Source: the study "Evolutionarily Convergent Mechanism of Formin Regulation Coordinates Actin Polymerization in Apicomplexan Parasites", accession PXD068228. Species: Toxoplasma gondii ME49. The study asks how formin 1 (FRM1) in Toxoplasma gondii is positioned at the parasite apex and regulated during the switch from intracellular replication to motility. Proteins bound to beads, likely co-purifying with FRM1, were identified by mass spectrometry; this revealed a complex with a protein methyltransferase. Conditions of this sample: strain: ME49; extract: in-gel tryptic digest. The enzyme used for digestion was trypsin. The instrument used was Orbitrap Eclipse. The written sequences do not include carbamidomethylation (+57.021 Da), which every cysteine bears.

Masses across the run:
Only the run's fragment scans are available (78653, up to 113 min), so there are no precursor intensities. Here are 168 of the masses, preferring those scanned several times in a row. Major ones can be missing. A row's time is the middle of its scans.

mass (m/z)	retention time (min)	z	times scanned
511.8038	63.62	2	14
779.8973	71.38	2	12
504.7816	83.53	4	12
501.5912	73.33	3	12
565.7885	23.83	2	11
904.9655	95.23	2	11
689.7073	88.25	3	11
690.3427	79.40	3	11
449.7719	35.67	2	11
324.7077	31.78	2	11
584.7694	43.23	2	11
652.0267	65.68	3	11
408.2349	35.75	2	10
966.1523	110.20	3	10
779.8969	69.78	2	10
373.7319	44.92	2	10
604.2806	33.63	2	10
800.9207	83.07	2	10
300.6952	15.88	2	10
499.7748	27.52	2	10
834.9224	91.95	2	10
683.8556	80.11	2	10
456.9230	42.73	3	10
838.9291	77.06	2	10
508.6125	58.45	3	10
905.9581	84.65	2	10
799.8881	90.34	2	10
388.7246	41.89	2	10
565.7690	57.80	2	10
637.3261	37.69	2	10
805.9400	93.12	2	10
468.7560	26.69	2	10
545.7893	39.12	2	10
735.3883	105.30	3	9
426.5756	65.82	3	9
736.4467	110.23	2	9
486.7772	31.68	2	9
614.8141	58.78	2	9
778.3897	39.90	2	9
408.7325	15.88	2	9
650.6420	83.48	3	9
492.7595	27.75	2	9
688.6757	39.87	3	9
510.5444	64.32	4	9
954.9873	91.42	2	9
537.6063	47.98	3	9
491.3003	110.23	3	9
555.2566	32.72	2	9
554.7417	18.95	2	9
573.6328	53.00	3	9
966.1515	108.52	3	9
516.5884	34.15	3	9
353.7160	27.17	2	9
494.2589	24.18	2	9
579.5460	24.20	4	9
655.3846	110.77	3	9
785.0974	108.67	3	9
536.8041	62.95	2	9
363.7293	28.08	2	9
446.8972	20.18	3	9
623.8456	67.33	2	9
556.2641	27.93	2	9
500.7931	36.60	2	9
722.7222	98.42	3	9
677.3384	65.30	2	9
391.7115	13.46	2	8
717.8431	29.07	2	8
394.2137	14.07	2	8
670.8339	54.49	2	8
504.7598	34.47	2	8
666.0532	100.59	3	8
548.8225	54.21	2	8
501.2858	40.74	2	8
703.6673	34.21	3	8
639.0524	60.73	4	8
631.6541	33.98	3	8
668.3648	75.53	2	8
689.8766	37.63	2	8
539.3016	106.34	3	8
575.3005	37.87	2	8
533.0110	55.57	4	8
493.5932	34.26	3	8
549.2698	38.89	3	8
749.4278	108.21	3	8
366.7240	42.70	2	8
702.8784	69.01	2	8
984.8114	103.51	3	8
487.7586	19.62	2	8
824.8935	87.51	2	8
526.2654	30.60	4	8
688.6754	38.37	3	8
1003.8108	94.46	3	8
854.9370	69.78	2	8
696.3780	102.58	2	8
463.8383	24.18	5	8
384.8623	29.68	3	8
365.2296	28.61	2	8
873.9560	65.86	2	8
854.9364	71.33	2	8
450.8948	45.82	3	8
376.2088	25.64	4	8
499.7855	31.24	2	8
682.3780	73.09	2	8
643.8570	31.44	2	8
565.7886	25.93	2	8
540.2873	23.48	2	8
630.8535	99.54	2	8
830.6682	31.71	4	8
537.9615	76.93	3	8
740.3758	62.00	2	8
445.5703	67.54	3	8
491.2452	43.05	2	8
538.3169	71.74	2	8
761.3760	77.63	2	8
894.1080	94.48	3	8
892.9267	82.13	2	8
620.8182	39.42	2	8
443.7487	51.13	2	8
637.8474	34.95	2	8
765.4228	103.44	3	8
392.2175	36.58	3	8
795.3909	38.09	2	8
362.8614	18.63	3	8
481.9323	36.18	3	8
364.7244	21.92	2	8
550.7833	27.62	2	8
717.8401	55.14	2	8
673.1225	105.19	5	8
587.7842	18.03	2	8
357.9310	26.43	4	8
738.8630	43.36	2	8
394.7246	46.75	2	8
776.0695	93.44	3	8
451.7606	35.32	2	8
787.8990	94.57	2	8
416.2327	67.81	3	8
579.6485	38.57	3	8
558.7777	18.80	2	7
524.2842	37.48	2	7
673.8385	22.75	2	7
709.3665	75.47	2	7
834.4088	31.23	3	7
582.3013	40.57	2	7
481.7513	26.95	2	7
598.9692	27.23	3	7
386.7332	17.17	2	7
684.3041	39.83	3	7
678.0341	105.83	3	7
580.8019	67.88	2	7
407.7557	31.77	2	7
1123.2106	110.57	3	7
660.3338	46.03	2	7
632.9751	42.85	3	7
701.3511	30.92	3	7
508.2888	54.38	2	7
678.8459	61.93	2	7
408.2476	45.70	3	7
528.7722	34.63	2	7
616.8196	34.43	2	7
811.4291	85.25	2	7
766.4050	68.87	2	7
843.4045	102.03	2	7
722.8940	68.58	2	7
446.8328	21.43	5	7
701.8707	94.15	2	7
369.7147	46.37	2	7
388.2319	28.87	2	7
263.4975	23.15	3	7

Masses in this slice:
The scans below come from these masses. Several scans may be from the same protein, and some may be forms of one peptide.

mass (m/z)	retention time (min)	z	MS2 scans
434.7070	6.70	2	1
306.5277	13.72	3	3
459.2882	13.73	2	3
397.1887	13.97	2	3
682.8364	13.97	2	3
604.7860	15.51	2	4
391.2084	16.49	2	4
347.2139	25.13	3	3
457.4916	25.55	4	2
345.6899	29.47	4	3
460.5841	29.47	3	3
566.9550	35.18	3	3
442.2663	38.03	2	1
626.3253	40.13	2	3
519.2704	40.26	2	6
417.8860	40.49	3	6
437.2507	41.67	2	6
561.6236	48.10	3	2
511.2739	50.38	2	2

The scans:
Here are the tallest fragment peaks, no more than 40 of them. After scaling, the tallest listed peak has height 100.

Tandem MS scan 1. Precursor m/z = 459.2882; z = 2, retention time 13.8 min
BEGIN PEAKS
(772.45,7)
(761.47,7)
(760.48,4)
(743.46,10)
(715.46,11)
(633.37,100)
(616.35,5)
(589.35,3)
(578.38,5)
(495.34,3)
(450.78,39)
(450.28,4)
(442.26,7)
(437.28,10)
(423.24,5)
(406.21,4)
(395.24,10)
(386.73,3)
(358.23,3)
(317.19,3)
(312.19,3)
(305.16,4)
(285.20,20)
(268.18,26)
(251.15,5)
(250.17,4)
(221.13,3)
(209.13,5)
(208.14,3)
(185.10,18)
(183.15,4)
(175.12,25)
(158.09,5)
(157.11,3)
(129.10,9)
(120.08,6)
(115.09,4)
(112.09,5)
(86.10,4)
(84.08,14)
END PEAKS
Assigned peaks: y1+ +R (175.12), y3+ +TF (423.24), y5+ +PI (633.37), y5++ (317.19), y6++ +R (395.24), b2+ +KR (285.20), b4+ +PI (495.34), b6+ +TF (743.46), y1-H2O+ (157.11), y1-NH3+ (158.09), y2-NH3+ (305.16), y3-NH3+ (406.21), y5-NH3+ (616.35), y6-NH3+ (772.45), y6-NH3++ (386.73), b2-NH3+ (268.18), b5-H2O+ (578.38), a6+ (715.46), prec-H2O++ (450.28), prec-NH3++ (450.78), int. PIT (312.19), K-NH3 immonium (84.08), L/I immonium (86.10), R-NH3 immonium (112.09), F immonium (120.08)
Matches:
- KRPITFR 99%
From: Ribosomal protein RPL3 (RPL3, A0A125YQV2)

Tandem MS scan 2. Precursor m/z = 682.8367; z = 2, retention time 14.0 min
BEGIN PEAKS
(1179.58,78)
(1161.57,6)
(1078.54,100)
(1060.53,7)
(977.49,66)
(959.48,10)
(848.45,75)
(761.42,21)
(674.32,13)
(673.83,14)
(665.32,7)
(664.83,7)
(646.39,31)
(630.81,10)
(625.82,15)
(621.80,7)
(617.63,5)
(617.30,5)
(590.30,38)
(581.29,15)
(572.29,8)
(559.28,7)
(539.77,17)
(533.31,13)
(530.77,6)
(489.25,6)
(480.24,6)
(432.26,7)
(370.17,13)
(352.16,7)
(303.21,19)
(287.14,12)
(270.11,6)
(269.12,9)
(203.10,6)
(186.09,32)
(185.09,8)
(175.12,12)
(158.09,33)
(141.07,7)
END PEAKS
Assigned peaks: y1+ +R (175.12), y2+ +K (303.21), y3+ +E (432.26), y4+ +T (533.31), y5+ +L (646.39), y6+ +D (761.42), y7+ +S (848.45), y8+ +E (977.49), y8++ (489.25), y9+ +T (1078.54), y9++ (539.77), y10+ +T (1179.58), y10++ (590.30), y11++ +A (625.82), b2+ +NA (186.09), b3+ +T (287.14), y8-H2O+ (959.48), y8-H2O++ (480.24), y9-H2O+ (1060.53), y9-H2O++ (530.77), y10-H2O+ (1161.57), y10-H2O++ (581.29), y11-NH3++ (617.30), b3-H2O+ (269.12), b3-NH3+ (270.11), b4-H2O+ (370.17), a2+ (158.09), prec-H2O++ (673.83), prec-NH3++ (674.32), int. TT-H2O (185.09), int. TT (203.10)
Matches:
- NATTESDLTEKR 99%
From: Ribosomal protein RPL3 (RPL3, A0A125YQV2)

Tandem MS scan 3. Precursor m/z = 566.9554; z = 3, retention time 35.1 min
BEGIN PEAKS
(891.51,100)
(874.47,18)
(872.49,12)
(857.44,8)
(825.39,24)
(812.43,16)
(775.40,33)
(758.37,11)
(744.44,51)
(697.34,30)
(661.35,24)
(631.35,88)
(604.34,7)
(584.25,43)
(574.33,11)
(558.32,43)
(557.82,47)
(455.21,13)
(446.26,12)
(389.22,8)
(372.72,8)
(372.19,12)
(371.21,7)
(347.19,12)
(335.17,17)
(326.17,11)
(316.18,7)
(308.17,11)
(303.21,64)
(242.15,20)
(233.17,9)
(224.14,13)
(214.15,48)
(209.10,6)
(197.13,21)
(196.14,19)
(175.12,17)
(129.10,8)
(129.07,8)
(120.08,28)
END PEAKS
Assigned peaks: y3+ +AEK (347.19), y6+ +GSI (604.34), y7+ +G (661.35), y8+ +N (775.40), y9+ +V (874.47), y11++ +IQ (558.32), b2+ +AH (209.10), b3+ +V (308.17), b4+ +M(+15.99) (455.21), b5+ +E (584.25), b6+ +I (697.34), b7+ +Q (825.39), y1-H2O+ (129.10), y8-NH3+ (758.37), y9-NH3+ (857.44)
Matches:
- AHVM(+15.99)EIQVNGGSIAEK 99%
From: Ribosomal protein RPL3 (RPL3, A0A125YQV2)

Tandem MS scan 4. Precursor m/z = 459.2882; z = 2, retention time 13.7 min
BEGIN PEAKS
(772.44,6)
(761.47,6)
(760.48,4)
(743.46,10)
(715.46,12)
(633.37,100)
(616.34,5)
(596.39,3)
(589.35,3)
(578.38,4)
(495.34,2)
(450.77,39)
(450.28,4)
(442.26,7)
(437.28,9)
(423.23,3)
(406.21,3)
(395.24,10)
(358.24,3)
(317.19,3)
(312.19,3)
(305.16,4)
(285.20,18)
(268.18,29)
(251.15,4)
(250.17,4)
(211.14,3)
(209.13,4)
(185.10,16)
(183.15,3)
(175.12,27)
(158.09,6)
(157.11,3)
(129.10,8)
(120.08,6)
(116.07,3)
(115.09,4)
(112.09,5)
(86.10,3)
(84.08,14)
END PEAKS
Same precursor as scan 1 and at about the same time. The peaks in common include scan 1's b2+, b4+, b6+, y1+, y3+, y5+, y5++ and y6++.
Assigned peaks: y1+ +R (175.12), y3+ +TF (423.23), y5+ +PI (633.37), y5++ (317.19), y6++ +R (395.24), b2+ +KR (285.20), b4+ +PI (495.34), b5+ +T (596.39), b6+ +F (743.46), y1-H2O+ (157.11), y1-NH3+ (158.09), y2-NH3+ (305.16), y3-NH3+ (406.21), y5-NH3+ (616.34), y6-NH3+ (772.44), b2-NH3+ (268.18), b5-H2O+ (578.38), a6+ (715.46), prec-H2O++ (450.28), prec-NH3++ (450.77), int. PI-CO (183.15), int. PI (211.14), int. PIT (312.19), K-NH3 immonium (84.08), L/I immonium (86.10), R-NH3 immonium (112.09), F immonium (120.08)
Matches:
- KRPITFR 99%
From: Ribosomal protein RPL3 (RPL3, A0A125YQV2)

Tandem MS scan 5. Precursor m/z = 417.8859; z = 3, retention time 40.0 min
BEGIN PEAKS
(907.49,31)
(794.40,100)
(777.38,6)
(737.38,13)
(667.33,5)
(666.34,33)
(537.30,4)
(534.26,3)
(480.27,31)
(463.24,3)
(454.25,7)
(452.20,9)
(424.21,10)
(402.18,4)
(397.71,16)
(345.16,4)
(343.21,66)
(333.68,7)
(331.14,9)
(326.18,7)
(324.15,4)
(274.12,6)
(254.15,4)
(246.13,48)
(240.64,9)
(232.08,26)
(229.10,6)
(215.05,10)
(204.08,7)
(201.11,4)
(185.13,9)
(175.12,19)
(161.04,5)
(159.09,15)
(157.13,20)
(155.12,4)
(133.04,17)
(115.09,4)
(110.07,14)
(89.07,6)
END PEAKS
Assigned peaks: y1+ +R (175.12), y3+ +PA (343.21), y4+ +H (480.27), y4++ (240.64), y5+ +W (666.34), y5++ (333.68), y6+ +A (737.38), y7+ +G (794.40), y7++ (397.71), y8+ +I (907.49), y8++ (454.25), y9++ +C (534.26), b2+ +IA (185.13), b3+ +C (345.16), y3-NH3+ (326.18), y4-NH3+ (463.24), y7-NH3+ (777.38), a2+ (157.13), int. AC-CO (204.08), int. AC (232.08), int. CI-CO (246.13), int. CI (274.12), int. WH (324.15), int. CIG (331.14), int. ACIG (402.18), int. GAWH (452.20), H immonium (110.07), C(cam) immonium (133.04), W immonium (159.09)
Matches:
- IACIGAWHPAR 99%
From: Ribosomal protein RPL3 (RPL3, A0A125YQV2)

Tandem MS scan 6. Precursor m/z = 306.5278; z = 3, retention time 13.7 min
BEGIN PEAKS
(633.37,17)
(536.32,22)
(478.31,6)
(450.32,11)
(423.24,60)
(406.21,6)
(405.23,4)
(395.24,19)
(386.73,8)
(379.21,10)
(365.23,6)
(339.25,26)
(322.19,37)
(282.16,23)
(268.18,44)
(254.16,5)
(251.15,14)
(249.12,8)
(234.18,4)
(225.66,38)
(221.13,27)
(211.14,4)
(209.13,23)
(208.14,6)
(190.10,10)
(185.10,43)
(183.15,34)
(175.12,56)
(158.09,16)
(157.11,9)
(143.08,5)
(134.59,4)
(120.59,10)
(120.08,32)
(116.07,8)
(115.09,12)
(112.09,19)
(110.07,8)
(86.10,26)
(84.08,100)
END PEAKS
Same neutral mass as scan 1, at another charge and at about the same time. Shared peaks include that scan's y1+, y3+, y5+ and y6++.
Assigned peaks: y1+ +R (175.12), y2+ +F (322.19), y3+ +T (423.24), y4+ +I (536.32), y5+ +P (633.37), y6++ +R (395.24), y1-H2O+ (157.11), y1-NH3+ (158.09), y3-H2O+ (405.23), y3-NH3+ (406.21), y6-NH3++ (386.73), b2-NH3+ (268.18), b2-NH3++ (134.59), b3-NH3+ (365.23), b4-NH3+ (478.31), int. PI-CO (183.15), int. PI (211.14), int. TF-CO (221.13), int. TF (249.12), int. RP (254.16), K-NH3 immonium (84.08), L/I immonium (86.10), R-NH3 immonium (112.09), F immonium (120.08)
Matches:
- KRPITFR 99%
From: Ribosomal protein RPL3 (RPL3, A0A125YQV2)

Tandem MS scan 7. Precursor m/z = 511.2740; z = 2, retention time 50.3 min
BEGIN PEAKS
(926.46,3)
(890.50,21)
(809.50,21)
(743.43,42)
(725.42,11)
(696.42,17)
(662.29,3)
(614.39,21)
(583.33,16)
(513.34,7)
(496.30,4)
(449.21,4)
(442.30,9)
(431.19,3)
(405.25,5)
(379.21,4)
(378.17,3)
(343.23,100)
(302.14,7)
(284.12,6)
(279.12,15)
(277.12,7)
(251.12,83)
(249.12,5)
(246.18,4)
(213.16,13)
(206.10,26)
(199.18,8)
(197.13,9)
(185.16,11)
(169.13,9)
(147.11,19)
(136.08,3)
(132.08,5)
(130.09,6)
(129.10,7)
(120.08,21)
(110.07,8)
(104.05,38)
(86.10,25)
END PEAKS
Assigned peaks: y1+ +K (147.11), y2+ +V (246.18), y3+ +P (343.23), y4+ +V (442.30), y5+ +A (513.34), y6+ +T (614.39), y7+ +E (743.43), y8+ +F (890.50), b2+ +MF (279.12), y1-H2O+ (129.10), y1-NH3+ (130.09), y7-H2O+ (725.42), a2+ (251.12), int. VP-CO (169.13), int. VP (197.13), int. FE-CO (249.12), int. FE (277.12), int. ETA-H2O (284.12), int. ETA (302.14), int. FET (378.17), int. FETA (449.21), M immonium (104.05), F immonium (120.08)
Matches:
- MFETAVPVK 99%
From: Ribosomal protein RPL3 (RPL3, A0A125YQV2)

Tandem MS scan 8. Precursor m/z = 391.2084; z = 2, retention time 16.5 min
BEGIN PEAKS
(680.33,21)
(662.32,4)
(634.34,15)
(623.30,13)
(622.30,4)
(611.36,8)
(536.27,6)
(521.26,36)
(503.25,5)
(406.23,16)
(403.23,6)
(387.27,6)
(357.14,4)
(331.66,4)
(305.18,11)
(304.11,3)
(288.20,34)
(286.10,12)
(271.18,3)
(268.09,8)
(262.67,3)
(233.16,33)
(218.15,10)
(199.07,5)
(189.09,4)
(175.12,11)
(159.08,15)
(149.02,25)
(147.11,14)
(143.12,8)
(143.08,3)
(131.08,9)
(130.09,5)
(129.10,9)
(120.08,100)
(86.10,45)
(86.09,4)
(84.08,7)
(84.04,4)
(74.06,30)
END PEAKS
Assigned peaks: y1+ +K (147.11), y2+ +A (218.15), y3+ +S (305.18), y4+ +T (406.23), y5+ +D (521.26), y6+ +I (634.34), y1-H2O+ (129.10), y1-NH3+ (130.09), y5-H2O+ (503.25), a2+ (233.16), int. SA-CO (131.08), int. SA (159.08), int. TS (189.09), int. DTS-H2O (286.10), int. DTS (304.11), T immonium (74.06), K-NH3 immonium (84.08), L/I immonium (86.10), F immonium (120.08)
Matches:
- FIDTSAK 99%
From: Ribosomal protein RPL3 (RPL3, A0A125YQV2)

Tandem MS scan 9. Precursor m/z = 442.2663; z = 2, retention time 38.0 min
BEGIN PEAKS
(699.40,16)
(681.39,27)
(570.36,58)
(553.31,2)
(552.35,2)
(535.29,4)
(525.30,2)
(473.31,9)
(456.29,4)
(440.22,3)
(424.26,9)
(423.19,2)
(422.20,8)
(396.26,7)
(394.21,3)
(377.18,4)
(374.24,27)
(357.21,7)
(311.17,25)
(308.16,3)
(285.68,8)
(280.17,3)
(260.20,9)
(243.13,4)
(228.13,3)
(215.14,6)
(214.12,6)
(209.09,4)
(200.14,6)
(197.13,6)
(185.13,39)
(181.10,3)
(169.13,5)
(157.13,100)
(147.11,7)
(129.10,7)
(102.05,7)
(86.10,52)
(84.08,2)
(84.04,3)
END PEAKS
Assigned peaks: y1+ +K (147.11), y2+ +L (260.20), y3+ +N (374.24), y4+ +V (473.31), y5+ +P (570.36), y5++ (285.68), y6+ +E (699.40), b2+ +AL (185.13), y1-H2O+ (129.10), y3-NH3+ (357.21), y6-H2O+ (681.39), a2+ (157.13), int. PV-CO (169.13), int. PV (197.13), int. NL-CO (200.14), int. VN (214.12), int. LE-CO (215.14), int. NL (228.13), int. LE (243.13), int. PVN (311.17), int. PVNL (424.26), int. EPVN (440.22), E-H2O immonium (84.04), K-NH3 immonium (84.08), L/I immonium (86.10), E immonium (102.05)
Matches:
- ALEPVNLK 99%
From: Ribosomal protein RPL3 (RPL3, A0A125YQV2)

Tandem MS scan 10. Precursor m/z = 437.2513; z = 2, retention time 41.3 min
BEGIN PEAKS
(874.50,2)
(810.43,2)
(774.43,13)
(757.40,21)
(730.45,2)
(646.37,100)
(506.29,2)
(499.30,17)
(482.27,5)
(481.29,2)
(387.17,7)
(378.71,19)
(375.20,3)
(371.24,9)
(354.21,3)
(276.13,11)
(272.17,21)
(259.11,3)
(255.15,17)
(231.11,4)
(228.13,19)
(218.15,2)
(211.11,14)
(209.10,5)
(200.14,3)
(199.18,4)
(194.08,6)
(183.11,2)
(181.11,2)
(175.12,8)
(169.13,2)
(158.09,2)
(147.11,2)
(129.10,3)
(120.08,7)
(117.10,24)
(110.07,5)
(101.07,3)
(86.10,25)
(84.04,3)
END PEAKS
Assigned peaks: y1+ +R (175.12), y2+ +P (272.17), y3+ +V (371.24), y4+ +Q (499.30), y5+ +F (646.37), y6+ +Q (774.43), b2+ +VQ (228.13), b3+ +F (375.20), y1-NH3+ (158.09), y2-NH3+ (255.15), y3-NH3+ (354.21), y4-H2O+ (481.29), y4-NH3+ (482.27), y6-NH3+ (757.40), b2-NH3+ (211.11), a2+ (200.14), int. QF (276.13), Q-NH3 immonium (84.04), Q immonium (101.07), F immonium (120.08)
Matches:
- VQFQVPR 99%
From: Ribosomal protein RPL3 (RPL3, A0A125YQV2)

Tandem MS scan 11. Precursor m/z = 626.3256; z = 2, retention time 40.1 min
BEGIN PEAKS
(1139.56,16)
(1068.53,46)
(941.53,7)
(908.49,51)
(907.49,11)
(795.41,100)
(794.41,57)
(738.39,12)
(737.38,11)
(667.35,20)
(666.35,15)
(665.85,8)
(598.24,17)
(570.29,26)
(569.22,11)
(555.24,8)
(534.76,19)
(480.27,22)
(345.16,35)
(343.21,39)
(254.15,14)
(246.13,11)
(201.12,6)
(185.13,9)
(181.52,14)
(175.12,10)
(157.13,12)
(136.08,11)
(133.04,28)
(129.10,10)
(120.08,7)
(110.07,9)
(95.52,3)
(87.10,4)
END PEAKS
The same neutral mass as scan 5, in a different charge state and at about the same time. Shared peaks include scan 5's b3+, y1+, y3+, y4+, y5+, y6+, y7+ and y8+.
Assigned peaks: y1+ +R (175.12), y3+ +PA (343.21), y4+ +H (480.27), y5+ +W (666.35), y6+ +A (737.38), y7+ +G (794.41), y8+ +I (907.49), b2+ +IA (185.13), b3+ +C (345.16), a2+ (157.13), H immonium (110.07), C(cam) immonium (133.04)
Matches:
- IACIGAWHPAR 99%
From: Ribosomal protein RPL3 (RPL3, A0A125YQV2)

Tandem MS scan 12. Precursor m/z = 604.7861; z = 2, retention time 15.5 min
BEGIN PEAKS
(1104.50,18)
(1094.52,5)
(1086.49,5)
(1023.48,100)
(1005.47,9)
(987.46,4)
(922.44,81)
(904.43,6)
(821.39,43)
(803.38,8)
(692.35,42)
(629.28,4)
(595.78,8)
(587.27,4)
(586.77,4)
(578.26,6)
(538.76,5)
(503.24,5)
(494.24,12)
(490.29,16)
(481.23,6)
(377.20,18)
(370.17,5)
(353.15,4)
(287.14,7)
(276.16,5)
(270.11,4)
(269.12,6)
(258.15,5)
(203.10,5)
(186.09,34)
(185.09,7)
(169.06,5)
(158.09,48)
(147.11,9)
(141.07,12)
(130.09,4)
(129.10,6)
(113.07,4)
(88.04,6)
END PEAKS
Against scan 2, this peptide measures about 156.10 Da lighter. Shared peaks include scan 2's b2+ and b3+. Moved by the same mass: scan 2's y2+ to 147.11 (y1+ here), y3+ to 276.16 (y2+ here), y4+ to 377.20 (y3+ here), y5+ to 490.29 (y4+ here), y7+ to 692.35 (y6+ here).
Assigned peaks: y1+ +K (147.11), y2+ +E (276.16), y3+ +T (377.20), y4+ +L (490.29), y6+ +SD (692.35), y7+ +E (821.39), y8+ +T (922.44), y9+ +T (1023.48), y10+ +A (1094.52), b2+ +NA (186.09), b3+ +T (287.14), y1-H2O+ (129.10), y1-NH3+ (130.09), y2-H2O+ (258.15), y7-H2O+ (803.38), y8-H2O+ (904.43), y9-H2O+ (1005.47), y9-H2O++ (503.24), y10-H2O++ (538.76), b2-NH3+ (169.06), b3-H2O+ (269.12), b3-NH3+ (270.11), b4-H2O+ (370.17), a2+ (158.09), prec-H2O++ (595.78), int. TT-H2O (185.09), int. TT (203.10), D immonium (88.04)
Matches:
- NATTESDLTEK 99%
From: Ribosomal protein RPL3 (RPL3, A0A125YQV2)

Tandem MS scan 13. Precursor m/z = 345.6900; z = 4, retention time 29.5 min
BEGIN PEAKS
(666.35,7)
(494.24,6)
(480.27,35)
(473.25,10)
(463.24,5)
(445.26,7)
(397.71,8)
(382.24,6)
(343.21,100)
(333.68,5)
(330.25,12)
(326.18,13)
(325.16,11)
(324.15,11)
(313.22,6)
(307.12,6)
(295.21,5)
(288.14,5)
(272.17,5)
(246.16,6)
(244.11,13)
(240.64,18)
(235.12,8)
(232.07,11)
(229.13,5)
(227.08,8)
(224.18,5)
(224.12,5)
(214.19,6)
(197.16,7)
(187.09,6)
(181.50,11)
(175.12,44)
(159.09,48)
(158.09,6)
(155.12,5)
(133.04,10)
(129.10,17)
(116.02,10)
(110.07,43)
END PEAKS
Against scan 11, the neutral mass is about 128.09 Da heavier. Shared peaks include that scan's y1+, y3+, y4+ and y5+. Moved by the same mass: that scan's b2+ to 313.22 (b3+ here), b3+ to 473.25 (b4+ here).
Assigned peaks: y1+ +R (175.12), y2+ +A (246.16), y3+ +P (343.21), y4+ +H (480.27), y4++ (240.64), y5+ +W (666.35), y5++ (333.68), y7++ +GA (397.71), b3+ +KIA (313.22), b4+ +C (473.25), y1-NH3+ (158.09), y2-NH3+ (229.13), y3-NH3+ (326.18), y4-NH3+ (463.24), y5-NH3++ (325.16), b2-H2O+ (224.18), b3-H2O+ (295.21), a2+ (214.19), a4+ (445.26), int. AC (232.07), int. HP (235.12), int. WH (324.15), H immonium (110.07), C(cam) immonium (133.04), W immonium (159.09)
Matches:
- KIACIGAWHPAR 99%
From: Ribosomal protein RPL3 (RPL3, A0A125YQV2)

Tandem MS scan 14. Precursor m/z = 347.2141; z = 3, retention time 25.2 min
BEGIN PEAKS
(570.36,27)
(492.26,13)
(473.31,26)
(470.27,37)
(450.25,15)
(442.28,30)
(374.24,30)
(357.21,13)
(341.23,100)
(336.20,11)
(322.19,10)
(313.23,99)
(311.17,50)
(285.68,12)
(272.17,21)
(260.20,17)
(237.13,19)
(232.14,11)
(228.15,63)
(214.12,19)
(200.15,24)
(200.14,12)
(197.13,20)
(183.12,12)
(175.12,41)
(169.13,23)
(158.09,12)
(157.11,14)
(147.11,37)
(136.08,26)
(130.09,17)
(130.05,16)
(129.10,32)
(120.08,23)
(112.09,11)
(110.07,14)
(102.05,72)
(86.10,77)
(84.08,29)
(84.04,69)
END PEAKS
Compared with scan 9, this peptide measures about 156.10 Da heavier. Shared peaks include scan 9's y1+, y2+, y3+, y4+, y5+ and y5++. Shifted by that mass: that scan's b2+ to 341.23 (b3+ here).
Assigned peaks: y1+ +K (147.11), y2+ +L (260.20), y3+ +N (374.24), y4+ +V (473.31), y5+ +P (570.36), y5++ (285.68), b2+ +RA (228.15), b3+ +L (341.23), b4+ +E (470.27), y1-H2O+ (129.10), y1-NH3+ (130.09), y3-NH3+ (357.21), a2+ (200.15), a3+ (313.23), a4+ (442.28), int. PV-CO (169.13), int. PV (197.13), int. VN (214.12), int. PVN (311.17), E-H2O immonium (84.04), K-NH3 immonium (84.08), L/I immonium (86.10), E immonium (102.05), R-NH3 immonium (112.09)
Matches:
- RALEPVNLK 99%
From: Ribosomal protein RPL3 (RPL3, A0A125YQV2)

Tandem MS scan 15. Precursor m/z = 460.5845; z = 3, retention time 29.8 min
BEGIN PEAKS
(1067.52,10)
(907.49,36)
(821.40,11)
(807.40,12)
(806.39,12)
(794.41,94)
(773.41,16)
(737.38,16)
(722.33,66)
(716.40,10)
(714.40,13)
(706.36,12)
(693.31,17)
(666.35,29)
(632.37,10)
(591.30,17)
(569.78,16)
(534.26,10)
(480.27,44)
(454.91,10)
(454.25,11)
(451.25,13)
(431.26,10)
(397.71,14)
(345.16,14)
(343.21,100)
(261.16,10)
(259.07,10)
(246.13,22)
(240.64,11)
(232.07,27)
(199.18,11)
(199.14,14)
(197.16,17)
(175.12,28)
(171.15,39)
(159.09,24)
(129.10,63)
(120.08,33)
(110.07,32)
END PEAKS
Same neutral mass as scan 13, in a different charge state and at about the same time. Shared peaks include scan 13's y1+, y3+, y4+, y4++, y5+ and y7++.
Assigned peaks: y1+ +R (175.12), y3+ +PA (343.21), y4+ +H (480.27), y4++ (240.64), y5+ +W (666.35), y6+ +A (737.38), y7+ +G (794.41), y7++ (397.71), y8+ +I (907.49), y8++ (454.25), y9+ +C (1067.52), y9++ (534.26), y10++ +A (569.78), b7+ (714.40), prec-NH3+++ (454.91), int. AC (232.07), int. IAC (345.16), H immonium (110.07), W immonium (159.09)
Matches:
- KIACIGAWHPAR 99%
From: Ribosomal protein RPL3 (RPL3, A0A125YQV2)

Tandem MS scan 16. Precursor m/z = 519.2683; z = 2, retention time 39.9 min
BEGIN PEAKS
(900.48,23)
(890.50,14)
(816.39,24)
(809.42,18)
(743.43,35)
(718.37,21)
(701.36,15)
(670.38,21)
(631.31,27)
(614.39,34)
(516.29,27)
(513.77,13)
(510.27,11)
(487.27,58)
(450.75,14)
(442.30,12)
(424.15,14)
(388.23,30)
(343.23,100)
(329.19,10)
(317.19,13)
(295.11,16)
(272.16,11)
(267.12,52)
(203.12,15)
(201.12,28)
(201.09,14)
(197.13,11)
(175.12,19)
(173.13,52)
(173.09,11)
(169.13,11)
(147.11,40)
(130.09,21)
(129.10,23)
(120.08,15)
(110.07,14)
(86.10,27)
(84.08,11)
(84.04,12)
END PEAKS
Against scan 7, the neutral mass is about 15.99 Da heavier. Recurring here: scan 7's y1+, y3+, y4+, y6+, y7+ and y8+. Moved by the same mass: scan 7's b2+ to 295.11.
Assigned peaks: y1+ +K (147.11), y3+ +PV (343.23), y4+ +V (442.30), y6+ +TA (614.39), y7+ +E (743.43), y8+ +F (890.50), b2+ +M(+15.99)F (295.11), b3+ +E (424.15), y1-H2O+ (129.10), y1-NH3+ (130.09), b6-CH4SO+ (631.31), a2+ (267.12), prec-CH4SO++ (487.27), prec-H2O++ (510.27), E-H2O immonium (84.04), K-NH3 immonium (84.08), F immonium (120.08)
Matches:
- M(+15.99)FETAVPVK 90%
From: Ribosomal protein RPL3 (RPL3, A0A125YQV2)
Apparently also in the isolation window: SLAEEPLDGQQAAAR, 3+, precursor 519.27. Ions: y1+ (175.12), b2+ (201.12), b3+ (272.16), y3+ (317.19), y4+ (388.23), y5+ (516.29), y7+ (701.36), y8+ (816.39)

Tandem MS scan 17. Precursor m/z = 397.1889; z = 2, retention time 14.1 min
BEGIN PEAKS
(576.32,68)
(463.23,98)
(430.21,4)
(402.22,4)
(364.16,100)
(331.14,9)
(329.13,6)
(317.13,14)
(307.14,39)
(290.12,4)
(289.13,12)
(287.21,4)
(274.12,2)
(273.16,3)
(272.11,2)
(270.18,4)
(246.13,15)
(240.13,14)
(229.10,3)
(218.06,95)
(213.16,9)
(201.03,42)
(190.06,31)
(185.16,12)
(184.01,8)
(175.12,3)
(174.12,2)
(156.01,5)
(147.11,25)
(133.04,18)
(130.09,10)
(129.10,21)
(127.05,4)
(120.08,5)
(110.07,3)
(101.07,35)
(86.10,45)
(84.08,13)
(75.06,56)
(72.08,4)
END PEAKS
Assigned peaks: y1+ +K (147.11), y2+ +C (307.14), y3+ +G (364.16), y4+ +V (463.23), y5+ +I (576.32), b2+ +GC (218.06), b3+ +I (331.14), b4+ +V (430.21), y1-H2O+ (129.10), y1-NH3+ (130.09), y2-H2O+ (289.13), y2-NH3+ (290.12), a2+ (190.06), a4+ (402.22), int. IV-CO (185.16), int. IV (213.16), int. CI-CO (246.13), int. IVG (270.18), int. CI (274.12), int. VGC (317.13), V immonium (72.08), K-NH3 immonium (84.08), L/I immonium (86.10), C(cam) immonium (133.04)
Matches:
- GCIVGCK 99%
From: Ribosomal protein RPL3 (RPL3, A0A125YQV2)

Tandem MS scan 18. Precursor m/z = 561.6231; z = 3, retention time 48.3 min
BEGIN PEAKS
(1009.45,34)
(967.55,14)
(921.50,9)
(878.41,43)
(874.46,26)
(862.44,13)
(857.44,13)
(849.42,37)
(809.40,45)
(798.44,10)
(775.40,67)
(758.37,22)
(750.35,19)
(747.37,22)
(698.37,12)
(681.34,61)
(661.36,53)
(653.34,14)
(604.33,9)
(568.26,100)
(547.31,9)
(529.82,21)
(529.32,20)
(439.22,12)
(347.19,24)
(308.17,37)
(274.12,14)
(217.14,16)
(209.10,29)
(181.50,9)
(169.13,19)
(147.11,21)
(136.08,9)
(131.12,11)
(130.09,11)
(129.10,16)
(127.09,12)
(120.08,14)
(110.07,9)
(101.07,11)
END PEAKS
Against scan 3, the neutral mass is about 16.00 Da lighter. Shared peaks include that scan's b2+, b3+, y3+, y6+, y7+, y8+ and y9+. Shifted by that mass: that scan's b4+ to 439.22, b5+ to 568.26, b6+ to 681.34, b7+ to 809.40.
Assigned peaks: y1+ +K (147.11), y3+ +AE (347.19), y5+ +SI (547.31), y6+ +G (604.33), y7+ +G (661.36), y8+ +N (775.40), y9+ +V (874.46), b2+ +AH (209.10), b3+ +V (308.17), b4+ +M (439.22), b5+ +E (568.26), b6+ +I (681.34), b7+ +Q (809.40), y1-H2O+ (129.10), y1-NH3+ (130.09), y8-NH3+ (758.37), y9-NH3+ (857.44), a6+ (653.34), Q immonium (101.07), H immonium (110.07)
Matches:
- AHVMEIQVNGGSIAEK 99%
From: Ribosomal protein RPL3 (RPL3, A0A125YQV2)

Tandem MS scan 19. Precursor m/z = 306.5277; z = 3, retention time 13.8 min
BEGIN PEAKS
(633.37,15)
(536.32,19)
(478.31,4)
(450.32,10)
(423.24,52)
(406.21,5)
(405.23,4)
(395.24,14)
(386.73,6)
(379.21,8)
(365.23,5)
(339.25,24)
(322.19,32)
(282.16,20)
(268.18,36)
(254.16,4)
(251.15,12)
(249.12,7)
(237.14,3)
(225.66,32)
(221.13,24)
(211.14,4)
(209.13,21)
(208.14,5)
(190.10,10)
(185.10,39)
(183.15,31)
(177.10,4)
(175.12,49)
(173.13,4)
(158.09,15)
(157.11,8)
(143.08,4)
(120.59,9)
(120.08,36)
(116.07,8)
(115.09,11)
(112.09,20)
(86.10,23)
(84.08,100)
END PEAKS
Same precursor as scan 6 and at about the same time. The peaks in common include scan 6's y1+, y2+, y3+, y4+, y5+ and y6++.
Assigned peaks: y1+ +R (175.12), y2+ +F (322.19), y3+ +T (423.24), y4+ +I (536.32), y5+ +P (633.37), y6++ +R (395.24), y1-H2O+ (157.11), y1-NH3+ (158.09), y3-H2O+ (405.23), y3-NH3+ (406.21), y6-NH3++ (386.73), b2-NH3+ (268.18), b3-NH3+ (365.23), b4-NH3+ (478.31), int. PI-CO (183.15), int. PI (211.14), int. TF-CO (221.13), int. TF (249.12), int. RP (254.16), K-NH3 immonium (84.08), L/I immonium (86.10), R-NH3 immonium (112.09), F immonium (120.08)
Matches:
- KRPITFR 99%
From: Ribosomal protein RPL3 (RPL3, A0A125YQV2)

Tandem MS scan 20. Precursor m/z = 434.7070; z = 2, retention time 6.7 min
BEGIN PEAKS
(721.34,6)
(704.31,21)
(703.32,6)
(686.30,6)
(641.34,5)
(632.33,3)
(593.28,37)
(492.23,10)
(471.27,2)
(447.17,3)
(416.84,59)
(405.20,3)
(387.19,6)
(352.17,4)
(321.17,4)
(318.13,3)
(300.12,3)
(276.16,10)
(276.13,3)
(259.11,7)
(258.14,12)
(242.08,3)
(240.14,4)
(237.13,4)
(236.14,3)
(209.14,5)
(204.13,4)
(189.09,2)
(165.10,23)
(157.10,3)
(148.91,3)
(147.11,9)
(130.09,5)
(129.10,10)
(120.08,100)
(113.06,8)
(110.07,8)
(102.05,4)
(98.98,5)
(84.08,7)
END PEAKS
Assigned peaks: y1+ +K (147.11), y2+ +E (276.16), y3+ +E (405.20), y4+ +S (492.23), y5+ +T (593.28), y6+ +Q (721.34), y1-H2O+ (129.10), y1-NH3+ (130.09), y2-H2O+ (258.14), y3-H2O+ (387.19), y6-H2O+ (703.32), y6-NH3+ (704.31), y6-H2O++ (352.17), b2-NH3+ (259.11), int. TS (189.09), int. TSE-H2O (300.12), int. TSE (318.13), int. TSEE (447.17), K-NH3 immonium (84.08), E immonium (102.05), F immonium (120.08)
Matches:
- FQTSEEK 99%
From: Ribosomal protein RPL3 (RPL3, A0A125YQV2)

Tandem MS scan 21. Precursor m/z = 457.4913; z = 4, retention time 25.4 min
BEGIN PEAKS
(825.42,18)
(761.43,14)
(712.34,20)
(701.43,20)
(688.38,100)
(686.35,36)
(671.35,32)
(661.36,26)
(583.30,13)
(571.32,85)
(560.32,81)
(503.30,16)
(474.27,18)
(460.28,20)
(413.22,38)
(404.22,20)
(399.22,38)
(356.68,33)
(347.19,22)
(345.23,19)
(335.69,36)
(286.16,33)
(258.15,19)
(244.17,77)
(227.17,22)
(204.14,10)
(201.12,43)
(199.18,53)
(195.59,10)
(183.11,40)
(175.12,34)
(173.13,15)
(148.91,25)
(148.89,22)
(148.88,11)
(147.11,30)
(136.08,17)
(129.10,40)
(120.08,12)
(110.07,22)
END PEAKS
Relative to scan 3, the neutral mass is about 128.09 Da heavier. The peaks in common include that scan's y3+ and y7+. Shifted by that mass: that scan's b4+ to 583.30 (b5+ here), b5+ to 712.34 (b6+ here), b6+ to 825.42 (b7+ here).
Assigned peaks: y1+ +K (147.11), y3+ +AE (347.19), y4+ +I (460.28), y7+ +GGS (661.36), b5+ (583.30), b6+ +E (712.34), b6++ (356.68), b7+ +I (825.42), b7++ (413.22), y1-H2O+ (129.10), y2-H2O+ (258.15), b2-NH3+ (183.11), b7-CH4SO+ (761.43), H immonium (110.07)
Matches:
- KAHVM(+15.99)EIQVNGGSIAEK 90%
From: Ribosomal protein RPL3 (RPL3, A0A125YQV2)
Apparently also in the isolation window: LLQGVSAAR, 2+, precursor 457.77. Ions: y1+ (175.12), b2+ (227.17), y4+ (404.22), y5+ (503.30), y6+ (560.32), y7+ (688.38)

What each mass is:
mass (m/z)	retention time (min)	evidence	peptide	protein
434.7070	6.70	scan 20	FQTSEEK	RPL3
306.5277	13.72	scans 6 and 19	KRPITFR	RPL3
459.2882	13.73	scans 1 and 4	KRPITFR	RPL3
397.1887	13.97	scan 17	GCIVGCK	RPL3
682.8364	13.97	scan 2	NATTESDLTEKR	RPL3
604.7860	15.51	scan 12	NATTESDLTEK	RPL3
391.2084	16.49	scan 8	FIDTSAK	RPL3
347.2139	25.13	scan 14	RALEPVNLK	RPL3
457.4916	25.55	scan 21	KAHVM(+15.99)EIQVNGGSIAEK	RPL3
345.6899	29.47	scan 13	KIACIGAWHPAR	RPL3
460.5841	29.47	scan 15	KIACIGAWHPAR	RPL3
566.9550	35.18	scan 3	AHVM(+15.99)EIQVNGGSIAEK	RPL3
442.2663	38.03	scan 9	ALEPVNLK	RPL3
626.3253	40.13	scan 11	IACIGAWHPAR	RPL3
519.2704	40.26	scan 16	M(+15.99)FETAVPVK	RPL3
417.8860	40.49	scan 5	IACIGAWHPAR	RPL3
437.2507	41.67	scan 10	VQFQVPR	RPL3
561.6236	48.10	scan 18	AHVMEIQVNGGSIAEK	RPL3
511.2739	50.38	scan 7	MFETAVPVK	RPL3

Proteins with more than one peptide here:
- Scans 1, 2, 3, 4, 5, 6, 7, 8, 9, 10, 11, 12, 13, 14, 15, 16, 17, 18, 19, 20 and 21: 14 peptides of Ribosomal protein RPL3 (RPL3, A0A125YQV2). These scans cover residues 174-190, 197-205, 247-265, 292-303, 325-338, 348-363 and 369-375 of its 389 residues.